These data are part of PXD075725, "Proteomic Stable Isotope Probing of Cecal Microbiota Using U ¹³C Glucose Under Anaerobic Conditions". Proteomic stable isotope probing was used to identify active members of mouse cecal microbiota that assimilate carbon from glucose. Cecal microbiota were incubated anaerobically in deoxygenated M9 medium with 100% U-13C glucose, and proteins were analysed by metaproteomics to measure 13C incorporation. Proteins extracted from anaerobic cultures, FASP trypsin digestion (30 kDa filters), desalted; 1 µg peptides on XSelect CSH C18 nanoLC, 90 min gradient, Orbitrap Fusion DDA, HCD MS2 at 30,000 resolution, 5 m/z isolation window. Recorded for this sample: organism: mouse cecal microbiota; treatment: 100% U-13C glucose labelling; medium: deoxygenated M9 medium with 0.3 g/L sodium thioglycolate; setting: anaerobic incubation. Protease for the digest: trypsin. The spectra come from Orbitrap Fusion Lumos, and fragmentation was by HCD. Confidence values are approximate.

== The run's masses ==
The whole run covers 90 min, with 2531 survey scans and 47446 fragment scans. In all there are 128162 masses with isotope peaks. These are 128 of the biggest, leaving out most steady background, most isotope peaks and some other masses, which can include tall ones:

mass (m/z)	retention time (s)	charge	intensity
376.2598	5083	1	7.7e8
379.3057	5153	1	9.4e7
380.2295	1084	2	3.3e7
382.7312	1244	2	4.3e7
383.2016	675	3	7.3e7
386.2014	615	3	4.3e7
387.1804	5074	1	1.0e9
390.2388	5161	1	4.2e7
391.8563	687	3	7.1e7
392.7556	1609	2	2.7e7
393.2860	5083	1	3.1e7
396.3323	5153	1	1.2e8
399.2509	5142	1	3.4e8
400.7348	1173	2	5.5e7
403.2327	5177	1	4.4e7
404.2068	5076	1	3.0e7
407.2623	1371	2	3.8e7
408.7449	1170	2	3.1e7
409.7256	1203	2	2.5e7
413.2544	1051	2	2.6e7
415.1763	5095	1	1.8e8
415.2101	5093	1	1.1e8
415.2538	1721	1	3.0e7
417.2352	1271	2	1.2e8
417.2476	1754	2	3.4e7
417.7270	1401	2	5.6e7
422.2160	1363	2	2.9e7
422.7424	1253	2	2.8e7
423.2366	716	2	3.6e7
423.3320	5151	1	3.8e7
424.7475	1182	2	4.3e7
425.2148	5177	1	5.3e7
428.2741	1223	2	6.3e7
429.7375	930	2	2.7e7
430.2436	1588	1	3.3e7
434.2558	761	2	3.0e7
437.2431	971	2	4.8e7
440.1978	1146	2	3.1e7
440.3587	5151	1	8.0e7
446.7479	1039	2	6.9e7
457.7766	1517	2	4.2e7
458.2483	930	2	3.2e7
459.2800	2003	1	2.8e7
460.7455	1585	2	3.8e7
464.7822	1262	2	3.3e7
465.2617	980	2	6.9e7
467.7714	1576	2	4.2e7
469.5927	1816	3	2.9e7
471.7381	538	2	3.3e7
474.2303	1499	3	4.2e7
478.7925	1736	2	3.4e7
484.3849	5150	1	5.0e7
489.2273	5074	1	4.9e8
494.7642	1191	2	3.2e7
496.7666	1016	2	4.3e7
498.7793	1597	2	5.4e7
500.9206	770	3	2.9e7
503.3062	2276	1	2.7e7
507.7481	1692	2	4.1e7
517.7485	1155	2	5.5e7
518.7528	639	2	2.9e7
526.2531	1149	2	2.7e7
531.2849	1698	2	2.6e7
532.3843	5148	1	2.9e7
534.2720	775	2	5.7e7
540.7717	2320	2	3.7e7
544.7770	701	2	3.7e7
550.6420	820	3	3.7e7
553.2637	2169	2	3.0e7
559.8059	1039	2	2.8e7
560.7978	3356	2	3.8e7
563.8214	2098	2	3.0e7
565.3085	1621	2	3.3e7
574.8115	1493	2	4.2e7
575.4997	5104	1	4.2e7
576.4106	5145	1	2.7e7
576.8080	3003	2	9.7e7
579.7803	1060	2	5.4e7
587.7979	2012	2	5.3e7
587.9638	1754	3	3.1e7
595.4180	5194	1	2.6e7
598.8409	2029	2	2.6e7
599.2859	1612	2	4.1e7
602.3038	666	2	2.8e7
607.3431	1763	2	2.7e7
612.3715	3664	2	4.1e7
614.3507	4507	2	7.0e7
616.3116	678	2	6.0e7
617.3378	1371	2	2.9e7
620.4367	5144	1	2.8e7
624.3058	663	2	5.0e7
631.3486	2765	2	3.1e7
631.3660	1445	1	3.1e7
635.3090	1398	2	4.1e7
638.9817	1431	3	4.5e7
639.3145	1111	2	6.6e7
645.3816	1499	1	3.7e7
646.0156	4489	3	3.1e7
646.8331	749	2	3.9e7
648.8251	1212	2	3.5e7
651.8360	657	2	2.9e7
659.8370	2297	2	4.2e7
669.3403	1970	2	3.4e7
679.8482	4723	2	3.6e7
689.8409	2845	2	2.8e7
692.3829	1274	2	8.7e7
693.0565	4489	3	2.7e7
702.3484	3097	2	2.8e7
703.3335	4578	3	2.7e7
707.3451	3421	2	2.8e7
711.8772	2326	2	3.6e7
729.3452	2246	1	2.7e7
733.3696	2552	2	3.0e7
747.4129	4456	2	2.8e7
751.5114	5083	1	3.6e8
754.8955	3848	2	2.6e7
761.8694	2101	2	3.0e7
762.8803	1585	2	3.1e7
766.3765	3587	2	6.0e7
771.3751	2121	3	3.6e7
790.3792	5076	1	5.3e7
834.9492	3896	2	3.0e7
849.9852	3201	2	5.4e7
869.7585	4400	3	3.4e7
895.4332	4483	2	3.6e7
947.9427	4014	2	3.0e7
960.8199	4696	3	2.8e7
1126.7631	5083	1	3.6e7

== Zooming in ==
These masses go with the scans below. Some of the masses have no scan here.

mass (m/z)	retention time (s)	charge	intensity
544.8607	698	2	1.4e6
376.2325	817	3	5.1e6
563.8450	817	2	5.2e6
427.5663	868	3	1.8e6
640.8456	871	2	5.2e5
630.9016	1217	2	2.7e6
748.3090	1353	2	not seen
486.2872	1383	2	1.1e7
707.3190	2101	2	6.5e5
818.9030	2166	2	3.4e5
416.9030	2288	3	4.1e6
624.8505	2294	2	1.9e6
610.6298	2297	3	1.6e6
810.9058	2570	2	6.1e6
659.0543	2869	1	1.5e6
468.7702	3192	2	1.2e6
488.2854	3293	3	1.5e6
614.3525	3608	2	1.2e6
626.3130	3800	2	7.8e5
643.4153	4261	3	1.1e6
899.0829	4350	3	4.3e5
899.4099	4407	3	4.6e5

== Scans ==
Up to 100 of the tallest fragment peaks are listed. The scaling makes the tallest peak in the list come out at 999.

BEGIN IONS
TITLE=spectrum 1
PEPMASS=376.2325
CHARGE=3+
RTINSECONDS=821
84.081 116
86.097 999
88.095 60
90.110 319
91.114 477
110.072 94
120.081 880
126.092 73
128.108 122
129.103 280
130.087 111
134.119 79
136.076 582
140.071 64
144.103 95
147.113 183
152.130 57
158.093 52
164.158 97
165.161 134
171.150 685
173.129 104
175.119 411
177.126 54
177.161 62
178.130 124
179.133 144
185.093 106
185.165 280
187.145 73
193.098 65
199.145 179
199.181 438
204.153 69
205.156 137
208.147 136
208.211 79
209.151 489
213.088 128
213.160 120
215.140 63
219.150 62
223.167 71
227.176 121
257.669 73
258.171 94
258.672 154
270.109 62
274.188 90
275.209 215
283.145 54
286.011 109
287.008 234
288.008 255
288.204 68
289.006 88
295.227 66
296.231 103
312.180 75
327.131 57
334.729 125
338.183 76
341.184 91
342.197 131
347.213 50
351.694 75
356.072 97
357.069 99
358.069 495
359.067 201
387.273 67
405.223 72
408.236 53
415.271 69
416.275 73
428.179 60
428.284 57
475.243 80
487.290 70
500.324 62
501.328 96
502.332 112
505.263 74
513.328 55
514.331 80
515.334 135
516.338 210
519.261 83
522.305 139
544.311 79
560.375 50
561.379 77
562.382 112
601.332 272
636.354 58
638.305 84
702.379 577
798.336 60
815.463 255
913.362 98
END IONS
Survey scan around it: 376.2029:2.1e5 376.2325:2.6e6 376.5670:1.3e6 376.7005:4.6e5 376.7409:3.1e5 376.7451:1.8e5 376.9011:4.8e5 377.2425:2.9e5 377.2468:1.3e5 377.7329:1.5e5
Annotation:
ion	m/z
y1	147.113
y2	275.209
y4	487.290
y5	544.311
y6	601.332
y7	702.379
y7++	351.694
y8	815.463
y8++	408.236
b2	199.145
y1-H2O	129.103
y1-NH3	130.087
a2	171.150
GPD internal	270.109
GGPD internal	327.131
PDK internal	341.184
immonium K-NH3	84.081
immonium L/I	86.097
What it could be:
1. VVILTGGPDKK - 99%

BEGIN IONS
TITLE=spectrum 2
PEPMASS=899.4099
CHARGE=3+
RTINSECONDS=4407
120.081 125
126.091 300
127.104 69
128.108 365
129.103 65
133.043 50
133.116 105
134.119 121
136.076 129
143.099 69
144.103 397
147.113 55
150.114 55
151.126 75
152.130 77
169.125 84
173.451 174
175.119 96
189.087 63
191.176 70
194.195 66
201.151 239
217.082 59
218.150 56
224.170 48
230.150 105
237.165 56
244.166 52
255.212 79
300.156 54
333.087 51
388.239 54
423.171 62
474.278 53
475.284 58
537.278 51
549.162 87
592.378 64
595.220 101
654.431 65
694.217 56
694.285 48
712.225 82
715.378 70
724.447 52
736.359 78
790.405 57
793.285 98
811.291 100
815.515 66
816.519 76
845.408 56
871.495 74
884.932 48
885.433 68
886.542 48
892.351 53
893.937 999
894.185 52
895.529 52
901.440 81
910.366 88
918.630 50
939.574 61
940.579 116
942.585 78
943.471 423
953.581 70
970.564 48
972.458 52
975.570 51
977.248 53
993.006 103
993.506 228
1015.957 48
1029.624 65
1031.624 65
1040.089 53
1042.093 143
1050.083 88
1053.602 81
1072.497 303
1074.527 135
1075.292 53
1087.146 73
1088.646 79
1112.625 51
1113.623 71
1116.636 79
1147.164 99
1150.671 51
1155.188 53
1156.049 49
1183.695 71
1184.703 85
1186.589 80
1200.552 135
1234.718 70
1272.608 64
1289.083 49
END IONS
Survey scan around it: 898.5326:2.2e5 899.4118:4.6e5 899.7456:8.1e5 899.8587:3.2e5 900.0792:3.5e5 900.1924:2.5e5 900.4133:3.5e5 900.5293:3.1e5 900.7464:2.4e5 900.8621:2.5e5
Annotation:
ion	m/z
y1	175.119
y4	537.278
y8	1072.497
y10	1200.552
y13++	736.359
y15++	845.408
y16++	893.937
y17++	943.471
y18++	993.006
y19++	1074.527
b2	217.082
b5	549.162
b6	712.225
b7	811.291
b8	910.366
y16-H2O++	884.932
b6-H2O	694.217
b7-H2O	793.285
b8-H2O	892.351
a2	189.087
N[Deamidated]GC[Carbamidomethyl] internal	333.087
C[Carbamidomethyl]YV internal	423.171
immonium F	120.081
immonium C(cam)	133.043
immonium Y	136.076
y16-H2O++ 13C	885.433
y18++ 13C	993.506
What it could be:
1. DTN[Deamidated]GC[Carbamidomethyl]YVVPAFTGLGAPHWDQYAR - 90%

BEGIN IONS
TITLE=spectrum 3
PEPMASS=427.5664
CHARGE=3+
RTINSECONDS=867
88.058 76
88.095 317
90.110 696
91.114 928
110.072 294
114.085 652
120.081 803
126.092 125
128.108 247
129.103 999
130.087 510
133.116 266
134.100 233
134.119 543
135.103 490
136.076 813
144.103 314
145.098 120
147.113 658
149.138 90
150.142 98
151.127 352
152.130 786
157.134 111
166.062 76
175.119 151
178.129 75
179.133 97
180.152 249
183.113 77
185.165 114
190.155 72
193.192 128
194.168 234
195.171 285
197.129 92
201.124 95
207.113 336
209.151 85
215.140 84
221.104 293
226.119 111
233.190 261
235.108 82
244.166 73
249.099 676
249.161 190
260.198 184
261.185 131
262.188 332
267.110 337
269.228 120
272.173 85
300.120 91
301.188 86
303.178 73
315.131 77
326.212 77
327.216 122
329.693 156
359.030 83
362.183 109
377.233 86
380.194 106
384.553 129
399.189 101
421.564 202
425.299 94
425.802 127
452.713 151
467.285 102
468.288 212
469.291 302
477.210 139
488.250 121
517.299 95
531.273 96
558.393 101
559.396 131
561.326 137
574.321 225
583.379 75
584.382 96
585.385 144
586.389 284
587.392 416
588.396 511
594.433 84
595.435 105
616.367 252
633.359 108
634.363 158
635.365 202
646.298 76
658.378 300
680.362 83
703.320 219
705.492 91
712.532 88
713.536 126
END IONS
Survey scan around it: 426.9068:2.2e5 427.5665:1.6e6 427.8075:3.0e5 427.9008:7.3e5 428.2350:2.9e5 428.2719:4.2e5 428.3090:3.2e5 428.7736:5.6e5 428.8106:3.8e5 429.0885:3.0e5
Annotation:
ion	m/z
y1	147.113
y2	260.198
y5	561.326
y6	658.378
y6++	329.693
y10+++	384.553
b2	267.110
b3	380.194
y1-H2O	129.103
y1-NH3	130.087
b2-H2O	249.099
b3-H2O	362.183
b4-H2O	477.210
b8-H2O++	452.713
precursor-H2O+++	421.564
immonium H	110.072
What it could be:
1. EHIDKPSDVLK - 99%

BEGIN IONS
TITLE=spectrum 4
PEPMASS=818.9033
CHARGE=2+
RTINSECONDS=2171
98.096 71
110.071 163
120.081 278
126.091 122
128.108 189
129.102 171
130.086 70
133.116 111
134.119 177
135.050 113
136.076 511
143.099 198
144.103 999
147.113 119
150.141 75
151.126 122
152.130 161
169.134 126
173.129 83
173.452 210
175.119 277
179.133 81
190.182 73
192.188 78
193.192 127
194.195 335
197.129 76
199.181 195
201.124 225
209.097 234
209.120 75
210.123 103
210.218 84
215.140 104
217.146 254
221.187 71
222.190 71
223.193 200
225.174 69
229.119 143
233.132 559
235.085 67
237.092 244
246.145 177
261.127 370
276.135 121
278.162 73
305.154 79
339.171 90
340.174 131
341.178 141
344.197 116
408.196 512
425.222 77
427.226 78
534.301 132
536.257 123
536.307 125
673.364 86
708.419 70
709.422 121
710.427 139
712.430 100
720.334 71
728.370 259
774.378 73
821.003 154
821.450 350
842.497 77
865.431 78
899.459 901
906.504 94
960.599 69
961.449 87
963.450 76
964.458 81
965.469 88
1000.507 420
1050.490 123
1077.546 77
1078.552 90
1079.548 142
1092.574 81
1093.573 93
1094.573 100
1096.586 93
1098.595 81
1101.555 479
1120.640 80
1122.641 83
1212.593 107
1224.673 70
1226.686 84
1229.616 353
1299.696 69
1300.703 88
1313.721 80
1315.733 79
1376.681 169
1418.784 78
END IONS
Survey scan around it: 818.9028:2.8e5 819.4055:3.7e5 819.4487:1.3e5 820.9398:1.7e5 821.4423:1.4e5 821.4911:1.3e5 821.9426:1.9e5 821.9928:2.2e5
Annotation:
ion	m/z
y1	175.119
y5	673.364
y7	899.459
y8	1000.507
y9	1101.555
y10	1229.616
y11	1376.681
b2	261.127
b3	408.196
b4	536.257
y10-NH3	1212.593
b2-CH4SO	197.129
b3-CH4SO	344.197
b6-H2O	720.334
a2	233.132
immonium F	120.081
What it could be:
1. M[Oxidation]LFQTTPEQEQLR - 99%

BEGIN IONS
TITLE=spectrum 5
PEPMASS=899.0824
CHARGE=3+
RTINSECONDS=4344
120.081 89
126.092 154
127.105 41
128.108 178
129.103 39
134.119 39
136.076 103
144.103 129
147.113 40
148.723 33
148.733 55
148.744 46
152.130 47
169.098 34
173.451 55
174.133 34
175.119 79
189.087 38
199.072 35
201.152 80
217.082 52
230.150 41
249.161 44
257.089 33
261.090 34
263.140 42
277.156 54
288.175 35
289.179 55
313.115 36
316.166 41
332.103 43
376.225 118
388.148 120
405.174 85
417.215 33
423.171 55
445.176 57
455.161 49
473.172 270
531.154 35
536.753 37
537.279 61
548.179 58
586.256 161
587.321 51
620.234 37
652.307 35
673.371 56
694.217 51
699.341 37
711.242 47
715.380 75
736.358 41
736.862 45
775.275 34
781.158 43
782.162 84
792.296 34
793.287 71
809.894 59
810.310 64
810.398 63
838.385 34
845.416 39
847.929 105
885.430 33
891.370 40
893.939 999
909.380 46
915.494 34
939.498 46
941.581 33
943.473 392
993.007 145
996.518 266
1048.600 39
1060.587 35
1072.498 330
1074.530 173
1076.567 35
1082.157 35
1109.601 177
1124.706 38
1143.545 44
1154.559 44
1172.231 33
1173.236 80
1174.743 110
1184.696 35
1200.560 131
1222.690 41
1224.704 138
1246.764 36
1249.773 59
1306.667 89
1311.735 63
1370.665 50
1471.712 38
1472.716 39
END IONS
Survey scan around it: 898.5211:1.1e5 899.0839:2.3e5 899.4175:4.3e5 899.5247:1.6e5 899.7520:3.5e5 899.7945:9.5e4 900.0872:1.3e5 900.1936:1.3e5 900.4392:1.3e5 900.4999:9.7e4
Compared with scan 2, the neutral mass is about 0.98 Da lighter. The peaks in common include scan 2's y8, y10, y13++, y15++, y16++, y17++, y18++ and y19++. Shifted by that mass: scan 2's b5 to 548.179, b6 to 711.242, b7 to 810.310, b8 to 909.380.
Annotation:
ion	m/z
y1	175.119
y4	537.279
y5	652.307
y6	838.385
y8	1072.498
y8++	536.753
y9	1143.545
y10	1200.560
y12	1370.665
y13	1471.712
y13++	736.358
y14++	809.894
y15++	845.416
y16++	893.939
y17++	943.473
y18++	993.007
y19++	1074.530
y20++	1154.559
b2	217.082
b4	388.148
b5	548.179
b6	711.242
b7	810.310
b8	909.380
y16-NH3++	885.430
b2-H2O	199.072
b3-H2O	313.115
b5-NH3	531.154
b6-NH3	694.217
b7-H2O	792.296
b7-NH3	793.287
b8-H2O	891.370
a2	189.087
PA internal	169.098
YV internal	263.140
PAF internal	316.166
NGC[Carbamidomethyl] internal	332.103
PAFT internal	417.215
C[Carbamidomethyl]YV internal	423.171
PAFTGL internal	587.321
immonium F	120.081
immonium Y	136.076
y13++ 13C	736.862
y14++ 13C	810.398
y13 13C	1472.716
What it could be:
1. DTNGC[Carbamidomethyl]YVVPAFTGLGAPHWDQYAR - 99%

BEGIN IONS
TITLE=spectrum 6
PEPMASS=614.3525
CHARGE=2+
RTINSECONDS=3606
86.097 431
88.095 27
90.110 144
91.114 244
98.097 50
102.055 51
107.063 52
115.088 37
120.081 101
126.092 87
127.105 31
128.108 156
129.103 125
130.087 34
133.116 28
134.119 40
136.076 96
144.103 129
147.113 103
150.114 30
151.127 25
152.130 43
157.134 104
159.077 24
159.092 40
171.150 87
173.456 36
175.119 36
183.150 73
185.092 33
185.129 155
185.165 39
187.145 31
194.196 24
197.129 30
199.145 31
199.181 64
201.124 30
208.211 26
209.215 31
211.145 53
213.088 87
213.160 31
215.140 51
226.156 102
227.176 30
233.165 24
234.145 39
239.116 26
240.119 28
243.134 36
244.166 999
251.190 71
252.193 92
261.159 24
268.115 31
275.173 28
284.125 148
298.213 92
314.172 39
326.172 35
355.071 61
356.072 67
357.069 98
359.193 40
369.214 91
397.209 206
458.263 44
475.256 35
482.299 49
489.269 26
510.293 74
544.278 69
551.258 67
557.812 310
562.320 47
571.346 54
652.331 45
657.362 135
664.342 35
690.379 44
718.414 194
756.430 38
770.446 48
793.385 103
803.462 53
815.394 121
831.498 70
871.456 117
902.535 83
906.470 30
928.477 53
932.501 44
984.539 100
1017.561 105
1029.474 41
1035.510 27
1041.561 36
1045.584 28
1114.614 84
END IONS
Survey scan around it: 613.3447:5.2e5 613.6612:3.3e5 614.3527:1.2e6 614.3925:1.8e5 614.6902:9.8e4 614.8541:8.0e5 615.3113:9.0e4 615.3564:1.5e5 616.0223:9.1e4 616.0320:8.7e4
Annotation:
ion	m/z
y1	147.113
y2	244.166
y3	359.193
y4	458.263
y5	571.346
y6	718.414
y7	831.498
y8	902.535
y9	1017.561
y10	1114.614
y10++	557.812
b2	211.145
b3	326.172
b4	397.209
b5	510.293
b6	657.362
b7	770.446
b9	984.539
y1-H2O	129.103
y1-NH3	130.087
y2-H2O	226.156
a2	183.150
a4	369.214
a5	482.299
AI-CO internal	157.134
PD-CO internal	185.092
AI internal	185.129
IV-CO internal	185.165
PD internal	213.088
IV internal	213.160
IF-CO internal	233.165
IF internal	261.159
PDA internal	284.125
FIVD internal	475.256
PDAIF internal	544.278
immonium L/I	86.097
immonium F	120.081
What it could be:
1. IPDAIFIVDPK - 50%
2. LPDAIFIVDPK - 50%

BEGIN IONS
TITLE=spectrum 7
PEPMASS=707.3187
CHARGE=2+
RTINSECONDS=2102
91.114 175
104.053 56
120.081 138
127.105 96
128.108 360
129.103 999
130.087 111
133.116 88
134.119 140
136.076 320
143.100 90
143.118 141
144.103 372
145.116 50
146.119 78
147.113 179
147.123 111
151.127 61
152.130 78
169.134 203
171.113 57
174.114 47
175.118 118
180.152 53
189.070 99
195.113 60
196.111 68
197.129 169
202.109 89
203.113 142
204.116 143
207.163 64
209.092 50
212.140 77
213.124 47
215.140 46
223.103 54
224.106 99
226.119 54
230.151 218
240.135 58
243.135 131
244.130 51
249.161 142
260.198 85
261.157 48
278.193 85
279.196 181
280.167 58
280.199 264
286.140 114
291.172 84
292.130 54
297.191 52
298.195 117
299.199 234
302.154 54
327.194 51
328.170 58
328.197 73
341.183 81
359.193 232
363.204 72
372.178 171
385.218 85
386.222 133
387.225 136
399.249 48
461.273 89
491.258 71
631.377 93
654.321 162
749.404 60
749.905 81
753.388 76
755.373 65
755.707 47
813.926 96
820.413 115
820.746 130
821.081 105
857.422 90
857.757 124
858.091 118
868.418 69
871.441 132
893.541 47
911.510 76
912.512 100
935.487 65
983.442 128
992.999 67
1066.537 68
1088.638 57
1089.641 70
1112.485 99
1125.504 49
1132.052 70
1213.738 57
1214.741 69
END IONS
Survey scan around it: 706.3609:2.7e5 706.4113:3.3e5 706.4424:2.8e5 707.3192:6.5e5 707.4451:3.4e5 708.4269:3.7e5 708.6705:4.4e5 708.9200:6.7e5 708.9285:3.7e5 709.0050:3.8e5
Annotation:
ion	m/z
y1	175.118
y5	491.258
y6	654.321
y7	753.388
y8	868.418
y9	983.442
y10	1112.485
b2	189.070
b3	302.154
immonium M	104.053
immonium Y	136.076
What it could be:
1. MGLEDDVYTGASR - 90%

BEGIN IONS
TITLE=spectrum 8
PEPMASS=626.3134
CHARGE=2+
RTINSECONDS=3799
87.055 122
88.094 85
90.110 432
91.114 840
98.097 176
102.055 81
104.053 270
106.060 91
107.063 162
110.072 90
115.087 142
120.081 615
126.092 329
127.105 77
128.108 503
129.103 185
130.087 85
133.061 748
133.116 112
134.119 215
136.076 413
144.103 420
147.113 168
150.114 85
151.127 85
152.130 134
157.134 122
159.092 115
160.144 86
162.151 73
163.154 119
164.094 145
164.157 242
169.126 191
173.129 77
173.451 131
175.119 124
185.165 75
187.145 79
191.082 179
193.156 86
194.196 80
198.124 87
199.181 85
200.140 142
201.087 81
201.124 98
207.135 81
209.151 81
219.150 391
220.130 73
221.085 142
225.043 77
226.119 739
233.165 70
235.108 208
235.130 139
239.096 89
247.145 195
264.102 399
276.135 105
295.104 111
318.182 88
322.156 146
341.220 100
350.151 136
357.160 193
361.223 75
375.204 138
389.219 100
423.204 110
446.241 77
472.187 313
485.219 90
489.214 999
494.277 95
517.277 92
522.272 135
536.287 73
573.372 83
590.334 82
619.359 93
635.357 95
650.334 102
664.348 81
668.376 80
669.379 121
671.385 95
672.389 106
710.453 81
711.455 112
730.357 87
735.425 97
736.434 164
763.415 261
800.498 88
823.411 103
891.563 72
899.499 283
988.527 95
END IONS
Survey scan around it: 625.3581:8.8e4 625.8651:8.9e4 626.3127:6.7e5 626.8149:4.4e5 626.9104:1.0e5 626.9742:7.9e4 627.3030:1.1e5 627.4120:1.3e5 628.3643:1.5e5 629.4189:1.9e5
Annotation:
ion	m/z
y1	133.061
y2	264.102
y4	489.214
y7	730.357
b2	247.145
b3	318.182
b4	375.204
b5	522.272
b6	635.357
b8	763.415
b10	988.527
y4-NH3	472.187
a2	219.150
a5	494.277
a8	735.425
GAP internal	226.119
AGF internal	276.135
PQM internal	357.160
AGFI internal	389.219
immonium N	87.055
immonium M	104.053
immonium F	120.081
What it could be:
1. FVAGFIGAPQMN - 99%

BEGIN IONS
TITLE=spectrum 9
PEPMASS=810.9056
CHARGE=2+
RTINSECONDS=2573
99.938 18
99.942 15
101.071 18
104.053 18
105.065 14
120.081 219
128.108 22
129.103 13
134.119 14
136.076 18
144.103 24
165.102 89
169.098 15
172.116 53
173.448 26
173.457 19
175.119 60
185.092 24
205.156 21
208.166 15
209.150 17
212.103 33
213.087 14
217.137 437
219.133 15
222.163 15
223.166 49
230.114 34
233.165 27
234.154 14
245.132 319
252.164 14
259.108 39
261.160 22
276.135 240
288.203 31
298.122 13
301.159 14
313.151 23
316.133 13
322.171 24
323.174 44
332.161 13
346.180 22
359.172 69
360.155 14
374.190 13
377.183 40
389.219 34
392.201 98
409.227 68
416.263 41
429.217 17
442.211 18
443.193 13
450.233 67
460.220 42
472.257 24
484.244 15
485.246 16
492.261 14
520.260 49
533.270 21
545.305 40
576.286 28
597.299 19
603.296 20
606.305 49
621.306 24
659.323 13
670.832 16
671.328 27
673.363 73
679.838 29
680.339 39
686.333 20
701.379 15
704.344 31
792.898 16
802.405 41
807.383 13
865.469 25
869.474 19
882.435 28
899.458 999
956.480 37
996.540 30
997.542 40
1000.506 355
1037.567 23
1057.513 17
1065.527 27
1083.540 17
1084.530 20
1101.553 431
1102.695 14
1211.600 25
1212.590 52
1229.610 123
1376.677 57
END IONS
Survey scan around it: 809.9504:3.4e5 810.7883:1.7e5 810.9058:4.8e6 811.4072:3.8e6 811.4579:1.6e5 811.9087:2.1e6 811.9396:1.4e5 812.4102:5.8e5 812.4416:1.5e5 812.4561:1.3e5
Compared with scan 4, the neutral mass is about 16.00 Da lighter. Recurring here: that scan's y1, y5, y7, y8, y9, y10 and y11. Shifted by that mass: scan 4's b2 to 245.132, b3 to 392.201, b4 to 520.260.
Annotation:
ion	m/z
y1	175.119
y2	288.203
y3	416.263
y4	545.305
y5	673.363
y6	802.405
y7	899.458
y7++	450.233
y8	1000.506
y9	1101.553
y10	1229.610
y11	1376.677
b2	245.132
b3	392.201
b4	520.260
b5	621.306
y7-NH3	882.435
y9-H2O	1083.540
y9-NH3	1084.530
y10-H2O	1211.600
y10-NH3	1212.590
y10-H2O++	606.305
y11-H2O++	679.838
b3-H2O	374.190
b5-H2O	603.296
b6-H2O	704.344
a2	217.137
a4	492.261
QT-H2O internal	212.103
QT internal	230.114
LF-CO internal	233.165
LF internal	261.160
FQ internal	276.135
FQT-H2O internal	359.172
FQT internal	377.183
LFQ internal	389.219
immonium Q	101.071
immonium M	104.053
immonium F	120.081
y11-H2O++ 13C	680.339
What it could be:
1. MLFQTTPEQEQLR - 99%

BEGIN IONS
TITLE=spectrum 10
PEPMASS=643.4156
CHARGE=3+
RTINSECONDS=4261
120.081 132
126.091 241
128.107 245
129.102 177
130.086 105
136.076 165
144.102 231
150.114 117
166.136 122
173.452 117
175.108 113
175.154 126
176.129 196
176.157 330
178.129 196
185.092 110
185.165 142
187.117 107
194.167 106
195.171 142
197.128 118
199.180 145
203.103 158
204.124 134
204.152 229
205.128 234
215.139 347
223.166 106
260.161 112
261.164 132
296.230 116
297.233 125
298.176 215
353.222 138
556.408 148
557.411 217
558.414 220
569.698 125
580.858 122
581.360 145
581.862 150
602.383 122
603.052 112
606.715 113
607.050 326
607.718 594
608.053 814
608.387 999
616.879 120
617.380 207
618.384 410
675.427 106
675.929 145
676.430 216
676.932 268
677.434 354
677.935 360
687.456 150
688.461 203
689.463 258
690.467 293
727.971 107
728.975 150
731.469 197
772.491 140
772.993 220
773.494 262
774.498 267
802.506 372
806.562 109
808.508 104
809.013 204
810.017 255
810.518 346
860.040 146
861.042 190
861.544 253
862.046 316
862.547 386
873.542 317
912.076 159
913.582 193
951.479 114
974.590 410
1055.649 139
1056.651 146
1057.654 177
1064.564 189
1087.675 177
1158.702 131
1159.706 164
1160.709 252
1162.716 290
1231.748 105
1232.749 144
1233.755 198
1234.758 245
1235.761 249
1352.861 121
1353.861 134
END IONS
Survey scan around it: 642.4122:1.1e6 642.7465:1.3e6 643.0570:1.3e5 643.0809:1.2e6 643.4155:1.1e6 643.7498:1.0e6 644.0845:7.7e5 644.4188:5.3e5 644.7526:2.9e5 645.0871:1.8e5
Annotation: none made
What it could be: unassigned

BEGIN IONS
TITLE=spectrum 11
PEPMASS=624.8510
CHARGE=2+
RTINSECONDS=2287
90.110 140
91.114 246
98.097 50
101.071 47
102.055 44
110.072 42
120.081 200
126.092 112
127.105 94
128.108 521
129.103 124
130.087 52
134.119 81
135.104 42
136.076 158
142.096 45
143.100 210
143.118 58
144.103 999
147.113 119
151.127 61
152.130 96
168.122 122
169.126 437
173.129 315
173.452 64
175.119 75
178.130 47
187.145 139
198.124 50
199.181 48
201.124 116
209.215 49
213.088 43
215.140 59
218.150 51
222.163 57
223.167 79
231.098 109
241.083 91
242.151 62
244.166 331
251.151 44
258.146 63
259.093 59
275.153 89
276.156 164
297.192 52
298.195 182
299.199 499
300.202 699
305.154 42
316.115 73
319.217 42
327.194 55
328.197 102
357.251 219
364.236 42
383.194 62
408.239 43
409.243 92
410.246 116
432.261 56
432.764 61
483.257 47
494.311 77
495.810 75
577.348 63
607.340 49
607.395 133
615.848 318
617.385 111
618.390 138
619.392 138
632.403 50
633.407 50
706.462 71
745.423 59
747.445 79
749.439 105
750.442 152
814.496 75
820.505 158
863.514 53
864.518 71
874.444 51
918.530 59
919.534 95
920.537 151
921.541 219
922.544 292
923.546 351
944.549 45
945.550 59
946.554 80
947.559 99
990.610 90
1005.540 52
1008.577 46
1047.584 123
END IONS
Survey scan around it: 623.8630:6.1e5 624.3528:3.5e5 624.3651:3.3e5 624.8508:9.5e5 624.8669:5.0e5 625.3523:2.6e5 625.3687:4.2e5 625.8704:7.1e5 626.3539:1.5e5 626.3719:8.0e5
Annotation:
ion	m/z
y1	147.113
y2	244.166
y3	357.251
y4	494.311
y5	607.395
y6	706.462
y7	820.505
y9	990.610
y9++	495.810
b2	259.093
b3	316.115
b9	1005.540
y1-H2O	129.103
y1-NH3	130.087
b2-H2O	241.083
b8-H2O	874.444
a1	102.055
a2	231.098
precursor-H2O++	615.848
immonium H	110.072
What it could be:
1. EEGLNVIHLPK - 99%

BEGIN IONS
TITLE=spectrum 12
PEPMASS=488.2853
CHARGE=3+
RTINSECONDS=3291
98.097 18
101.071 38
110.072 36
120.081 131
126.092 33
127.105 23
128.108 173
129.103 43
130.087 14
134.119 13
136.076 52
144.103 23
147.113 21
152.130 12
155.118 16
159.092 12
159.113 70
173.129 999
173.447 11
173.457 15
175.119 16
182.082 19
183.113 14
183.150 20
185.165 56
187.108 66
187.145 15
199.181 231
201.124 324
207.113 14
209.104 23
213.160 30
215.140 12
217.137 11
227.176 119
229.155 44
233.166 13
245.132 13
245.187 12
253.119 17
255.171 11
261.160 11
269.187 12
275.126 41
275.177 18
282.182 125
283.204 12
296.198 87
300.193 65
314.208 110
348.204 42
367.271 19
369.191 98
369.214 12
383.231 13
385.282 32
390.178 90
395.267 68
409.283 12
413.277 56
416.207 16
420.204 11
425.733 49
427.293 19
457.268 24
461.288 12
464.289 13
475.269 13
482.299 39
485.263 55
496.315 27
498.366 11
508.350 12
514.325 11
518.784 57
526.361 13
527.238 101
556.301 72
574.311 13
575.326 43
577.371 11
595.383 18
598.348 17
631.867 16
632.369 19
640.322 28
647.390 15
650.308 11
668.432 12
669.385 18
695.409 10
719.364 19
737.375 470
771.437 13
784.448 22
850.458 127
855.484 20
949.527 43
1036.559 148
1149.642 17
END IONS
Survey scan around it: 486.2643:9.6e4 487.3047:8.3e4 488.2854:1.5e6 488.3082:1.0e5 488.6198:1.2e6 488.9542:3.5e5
Annotation:
ion	m/z
y1	182.082
y2	253.119
y3	390.178
y4	527.238
y5	640.322
y6	737.375
y6++	369.191
y7	850.458
y7++	425.733
y8	949.527
y8++	475.269
y11++	631.867
b2	201.124
b3	300.193
b4	413.277
b5	514.325
b2-H2O	183.113
b3-H2O	282.182
b4-H2O	395.267
b5-H2O	496.315
b6-H2O	595.383
a2	173.129
a4	385.282
VL-CO internal	185.165
LT-CO internal	187.145
HA internal	209.104
VL internal	213.160
LT internal	215.140
HH internal	275.126
VLT-H2O internal	296.198
VLT internal	314.208
PIH internal	348.204
LTVL internal	427.293
LPIH internal	461.288
PIHH internal	485.263
PIHHA internal	556.301
immonium H	110.072
immonium Y	136.076
y11++ 13C	632.369
What it could be:
1. TVVLTVLPIHHAY - 99%

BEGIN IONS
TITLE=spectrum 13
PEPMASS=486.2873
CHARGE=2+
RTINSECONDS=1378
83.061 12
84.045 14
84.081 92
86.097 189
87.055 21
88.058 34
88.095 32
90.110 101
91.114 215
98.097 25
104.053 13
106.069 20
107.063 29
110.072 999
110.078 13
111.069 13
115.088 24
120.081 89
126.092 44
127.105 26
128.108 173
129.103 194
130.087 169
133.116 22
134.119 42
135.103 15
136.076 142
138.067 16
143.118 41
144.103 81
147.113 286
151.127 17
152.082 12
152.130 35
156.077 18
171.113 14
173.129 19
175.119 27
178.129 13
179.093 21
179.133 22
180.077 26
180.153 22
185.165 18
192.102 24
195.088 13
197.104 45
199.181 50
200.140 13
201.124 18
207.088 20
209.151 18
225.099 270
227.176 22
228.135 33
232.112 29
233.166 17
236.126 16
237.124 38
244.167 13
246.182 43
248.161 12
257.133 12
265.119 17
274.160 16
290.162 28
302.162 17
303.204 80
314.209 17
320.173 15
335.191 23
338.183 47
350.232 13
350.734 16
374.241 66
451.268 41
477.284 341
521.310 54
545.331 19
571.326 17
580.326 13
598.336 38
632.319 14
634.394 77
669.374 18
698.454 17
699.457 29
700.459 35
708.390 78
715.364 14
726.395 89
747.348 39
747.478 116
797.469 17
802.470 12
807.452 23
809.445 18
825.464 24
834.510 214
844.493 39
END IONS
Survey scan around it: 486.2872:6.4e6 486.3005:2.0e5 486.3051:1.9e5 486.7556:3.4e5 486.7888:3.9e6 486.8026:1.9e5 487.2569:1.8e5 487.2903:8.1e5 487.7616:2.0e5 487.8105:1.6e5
Annotation:
ion	m/z
y1	147.113
y2	246.182
y3	303.204
y4	374.241
y5	521.310
y6	634.394
y7	747.478
y8	834.510
b2	225.099
b3	338.183
b4	451.268
b5	598.336
b6	669.374
b6++	335.191
b7	726.395
b8	825.464
y1-H2O	129.103
y1-NH3	130.087
b2-H2O	207.088
b3-H2O	320.173
b5-H2O	580.326
b7-H2O	708.390
b8-H2O	807.452
a2	197.104
a8	797.469
precursor-H2O++	477.284
SI-CO internal	173.129
IL-CO internal	199.181
SI internal	201.124
IL internal	227.176
AGV internal	228.135
SIL internal	314.209
immonium K-NH3	84.081
immonium L/I	86.097
immonium H	110.072
immonium F	120.081
What it could be:
1. HSILFAGVK - 99%

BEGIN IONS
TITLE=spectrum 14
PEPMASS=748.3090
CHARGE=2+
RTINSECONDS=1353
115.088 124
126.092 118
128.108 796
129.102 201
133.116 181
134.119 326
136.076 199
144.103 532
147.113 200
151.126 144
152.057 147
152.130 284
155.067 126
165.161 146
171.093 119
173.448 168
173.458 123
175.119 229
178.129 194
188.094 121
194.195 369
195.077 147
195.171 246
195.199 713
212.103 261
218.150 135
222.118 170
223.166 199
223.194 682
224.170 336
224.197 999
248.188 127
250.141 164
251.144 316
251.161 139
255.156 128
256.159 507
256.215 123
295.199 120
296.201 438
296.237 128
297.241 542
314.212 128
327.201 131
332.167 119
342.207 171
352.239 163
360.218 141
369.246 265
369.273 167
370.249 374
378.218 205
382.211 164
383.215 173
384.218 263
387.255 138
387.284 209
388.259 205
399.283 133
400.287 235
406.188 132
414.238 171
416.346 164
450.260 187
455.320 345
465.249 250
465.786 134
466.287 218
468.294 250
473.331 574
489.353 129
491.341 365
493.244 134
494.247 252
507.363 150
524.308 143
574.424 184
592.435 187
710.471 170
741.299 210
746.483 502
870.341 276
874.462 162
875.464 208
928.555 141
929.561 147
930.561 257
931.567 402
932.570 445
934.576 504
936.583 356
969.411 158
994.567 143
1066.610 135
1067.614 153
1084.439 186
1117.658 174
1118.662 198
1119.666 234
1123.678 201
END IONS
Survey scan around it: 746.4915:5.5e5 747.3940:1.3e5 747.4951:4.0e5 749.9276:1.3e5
Annotation:
ion	m/z
y1	175.119
y3	406.188
y6	741.299
y7	870.341
y8	969.411
y9	1084.439
b2	212.103
b2-NH3	195.077
immonium Y	136.076
What it could be:
1. NPEADVEGYDAC[Carbamidomethyl]R - 90%

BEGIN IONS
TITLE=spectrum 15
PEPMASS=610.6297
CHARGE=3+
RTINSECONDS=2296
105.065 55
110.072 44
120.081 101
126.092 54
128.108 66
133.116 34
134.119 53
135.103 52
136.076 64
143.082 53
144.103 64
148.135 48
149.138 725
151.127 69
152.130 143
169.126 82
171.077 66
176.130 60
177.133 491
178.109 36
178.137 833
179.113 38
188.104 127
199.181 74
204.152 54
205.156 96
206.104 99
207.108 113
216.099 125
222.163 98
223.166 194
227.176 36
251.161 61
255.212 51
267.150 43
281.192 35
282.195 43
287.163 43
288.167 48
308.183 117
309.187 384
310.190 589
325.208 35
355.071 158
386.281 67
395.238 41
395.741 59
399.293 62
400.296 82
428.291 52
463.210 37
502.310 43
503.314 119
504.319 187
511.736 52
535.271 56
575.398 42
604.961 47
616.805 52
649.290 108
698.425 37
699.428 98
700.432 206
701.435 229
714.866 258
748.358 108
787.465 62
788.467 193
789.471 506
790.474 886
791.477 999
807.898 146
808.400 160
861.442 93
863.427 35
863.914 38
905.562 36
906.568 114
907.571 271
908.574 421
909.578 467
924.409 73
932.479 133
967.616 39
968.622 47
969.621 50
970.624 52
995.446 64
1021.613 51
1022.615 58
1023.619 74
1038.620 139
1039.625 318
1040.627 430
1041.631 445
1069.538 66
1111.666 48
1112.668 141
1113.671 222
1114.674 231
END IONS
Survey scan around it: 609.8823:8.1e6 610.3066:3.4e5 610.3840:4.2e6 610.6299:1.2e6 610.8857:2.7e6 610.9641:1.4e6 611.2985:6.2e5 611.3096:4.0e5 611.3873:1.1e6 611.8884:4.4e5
Annotation:
ion	m/z
y3	463.210
y4	649.290
y5	748.358
y6	861.442
y7	932.479
y8	1069.538
y8++	535.271
y9++	616.805
y11++	714.866
y13++	807.898
b2	216.099
a2	188.104
precursor-NH3+++	604.961
immonium H	110.072
immonium Y	136.076
y13++ 13C	808.400
What it could be:
1. NTGEPVYHAIVWQC[Carbamidomethyl]R - 90%

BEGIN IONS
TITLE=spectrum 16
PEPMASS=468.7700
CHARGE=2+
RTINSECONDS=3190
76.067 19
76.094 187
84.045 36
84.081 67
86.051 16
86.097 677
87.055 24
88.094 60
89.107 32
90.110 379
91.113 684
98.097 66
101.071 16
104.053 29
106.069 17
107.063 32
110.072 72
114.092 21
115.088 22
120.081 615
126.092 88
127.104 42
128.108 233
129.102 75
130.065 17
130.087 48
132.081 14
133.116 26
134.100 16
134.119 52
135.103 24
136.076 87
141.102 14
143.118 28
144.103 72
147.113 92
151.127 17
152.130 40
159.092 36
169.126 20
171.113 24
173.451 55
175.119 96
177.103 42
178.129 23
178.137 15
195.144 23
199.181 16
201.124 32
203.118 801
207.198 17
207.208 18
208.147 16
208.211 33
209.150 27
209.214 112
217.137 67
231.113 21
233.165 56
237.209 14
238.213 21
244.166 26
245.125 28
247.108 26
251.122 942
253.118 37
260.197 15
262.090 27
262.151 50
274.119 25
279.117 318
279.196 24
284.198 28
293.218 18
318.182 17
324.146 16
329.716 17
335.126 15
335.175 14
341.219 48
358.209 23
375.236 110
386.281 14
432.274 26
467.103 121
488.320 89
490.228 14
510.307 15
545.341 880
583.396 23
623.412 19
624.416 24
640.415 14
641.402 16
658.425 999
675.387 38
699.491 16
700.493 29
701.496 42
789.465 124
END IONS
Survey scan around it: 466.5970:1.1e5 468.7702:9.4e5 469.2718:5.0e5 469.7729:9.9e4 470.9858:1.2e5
Annotation:
ion	m/z
y1	175.119
y2	262.151
y3	375.236
y4	488.320
y5	545.341
y6	658.425
y6++	329.716
y7	789.465
b2	279.117
b6	675.387
y2-NH3	245.125
y3-NH3	358.209
y6-H2O	640.415
y6-NH3	641.402
a2	251.122
IG-CO internal	143.118
IG internal	171.113
IS internal	201.124
IGL internal	284.198
immonium L/I	86.097
immonium M	104.053
immonium F	120.081
What it could be:
1. FMIGLISR - 99%

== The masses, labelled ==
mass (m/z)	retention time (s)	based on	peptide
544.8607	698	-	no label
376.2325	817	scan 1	VVILTGGPDKK
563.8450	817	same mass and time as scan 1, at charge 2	VVILTGGPDKK
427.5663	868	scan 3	EHIDKPSDVLK
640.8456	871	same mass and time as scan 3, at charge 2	EHIDKPSDVLK
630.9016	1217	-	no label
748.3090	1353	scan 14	NPEADVEGYDAC[Carbamidomethyl]R
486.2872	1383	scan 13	HSILFAGVK
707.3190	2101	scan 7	MGLEDDVYTGASR
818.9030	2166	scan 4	M[Oxidation]LFQTTPEQEQLR
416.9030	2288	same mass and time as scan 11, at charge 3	EEGLNVIHLPK
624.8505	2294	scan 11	EEGLNVIHLPK
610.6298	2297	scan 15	NTGEPVYHAIVWQC[Carbamidomethyl]R
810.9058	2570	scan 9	MLFQTTPEQEQLR
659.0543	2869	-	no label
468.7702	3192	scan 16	FMIGLISR
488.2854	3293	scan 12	TVVLTVLPIHHAY
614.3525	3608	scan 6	IPDAIFIVDPK (I or L uncertain)
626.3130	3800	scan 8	FVAGFIGAPQMN
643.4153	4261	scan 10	no label
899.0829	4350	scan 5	DTNGC[Carbamidomethyl]YVVPAFTGLGAPHWDQYAR
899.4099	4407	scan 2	DTN[Deamidated]GC[Carbamidomethyl]YVVPAFTGLGAPHWDQYAR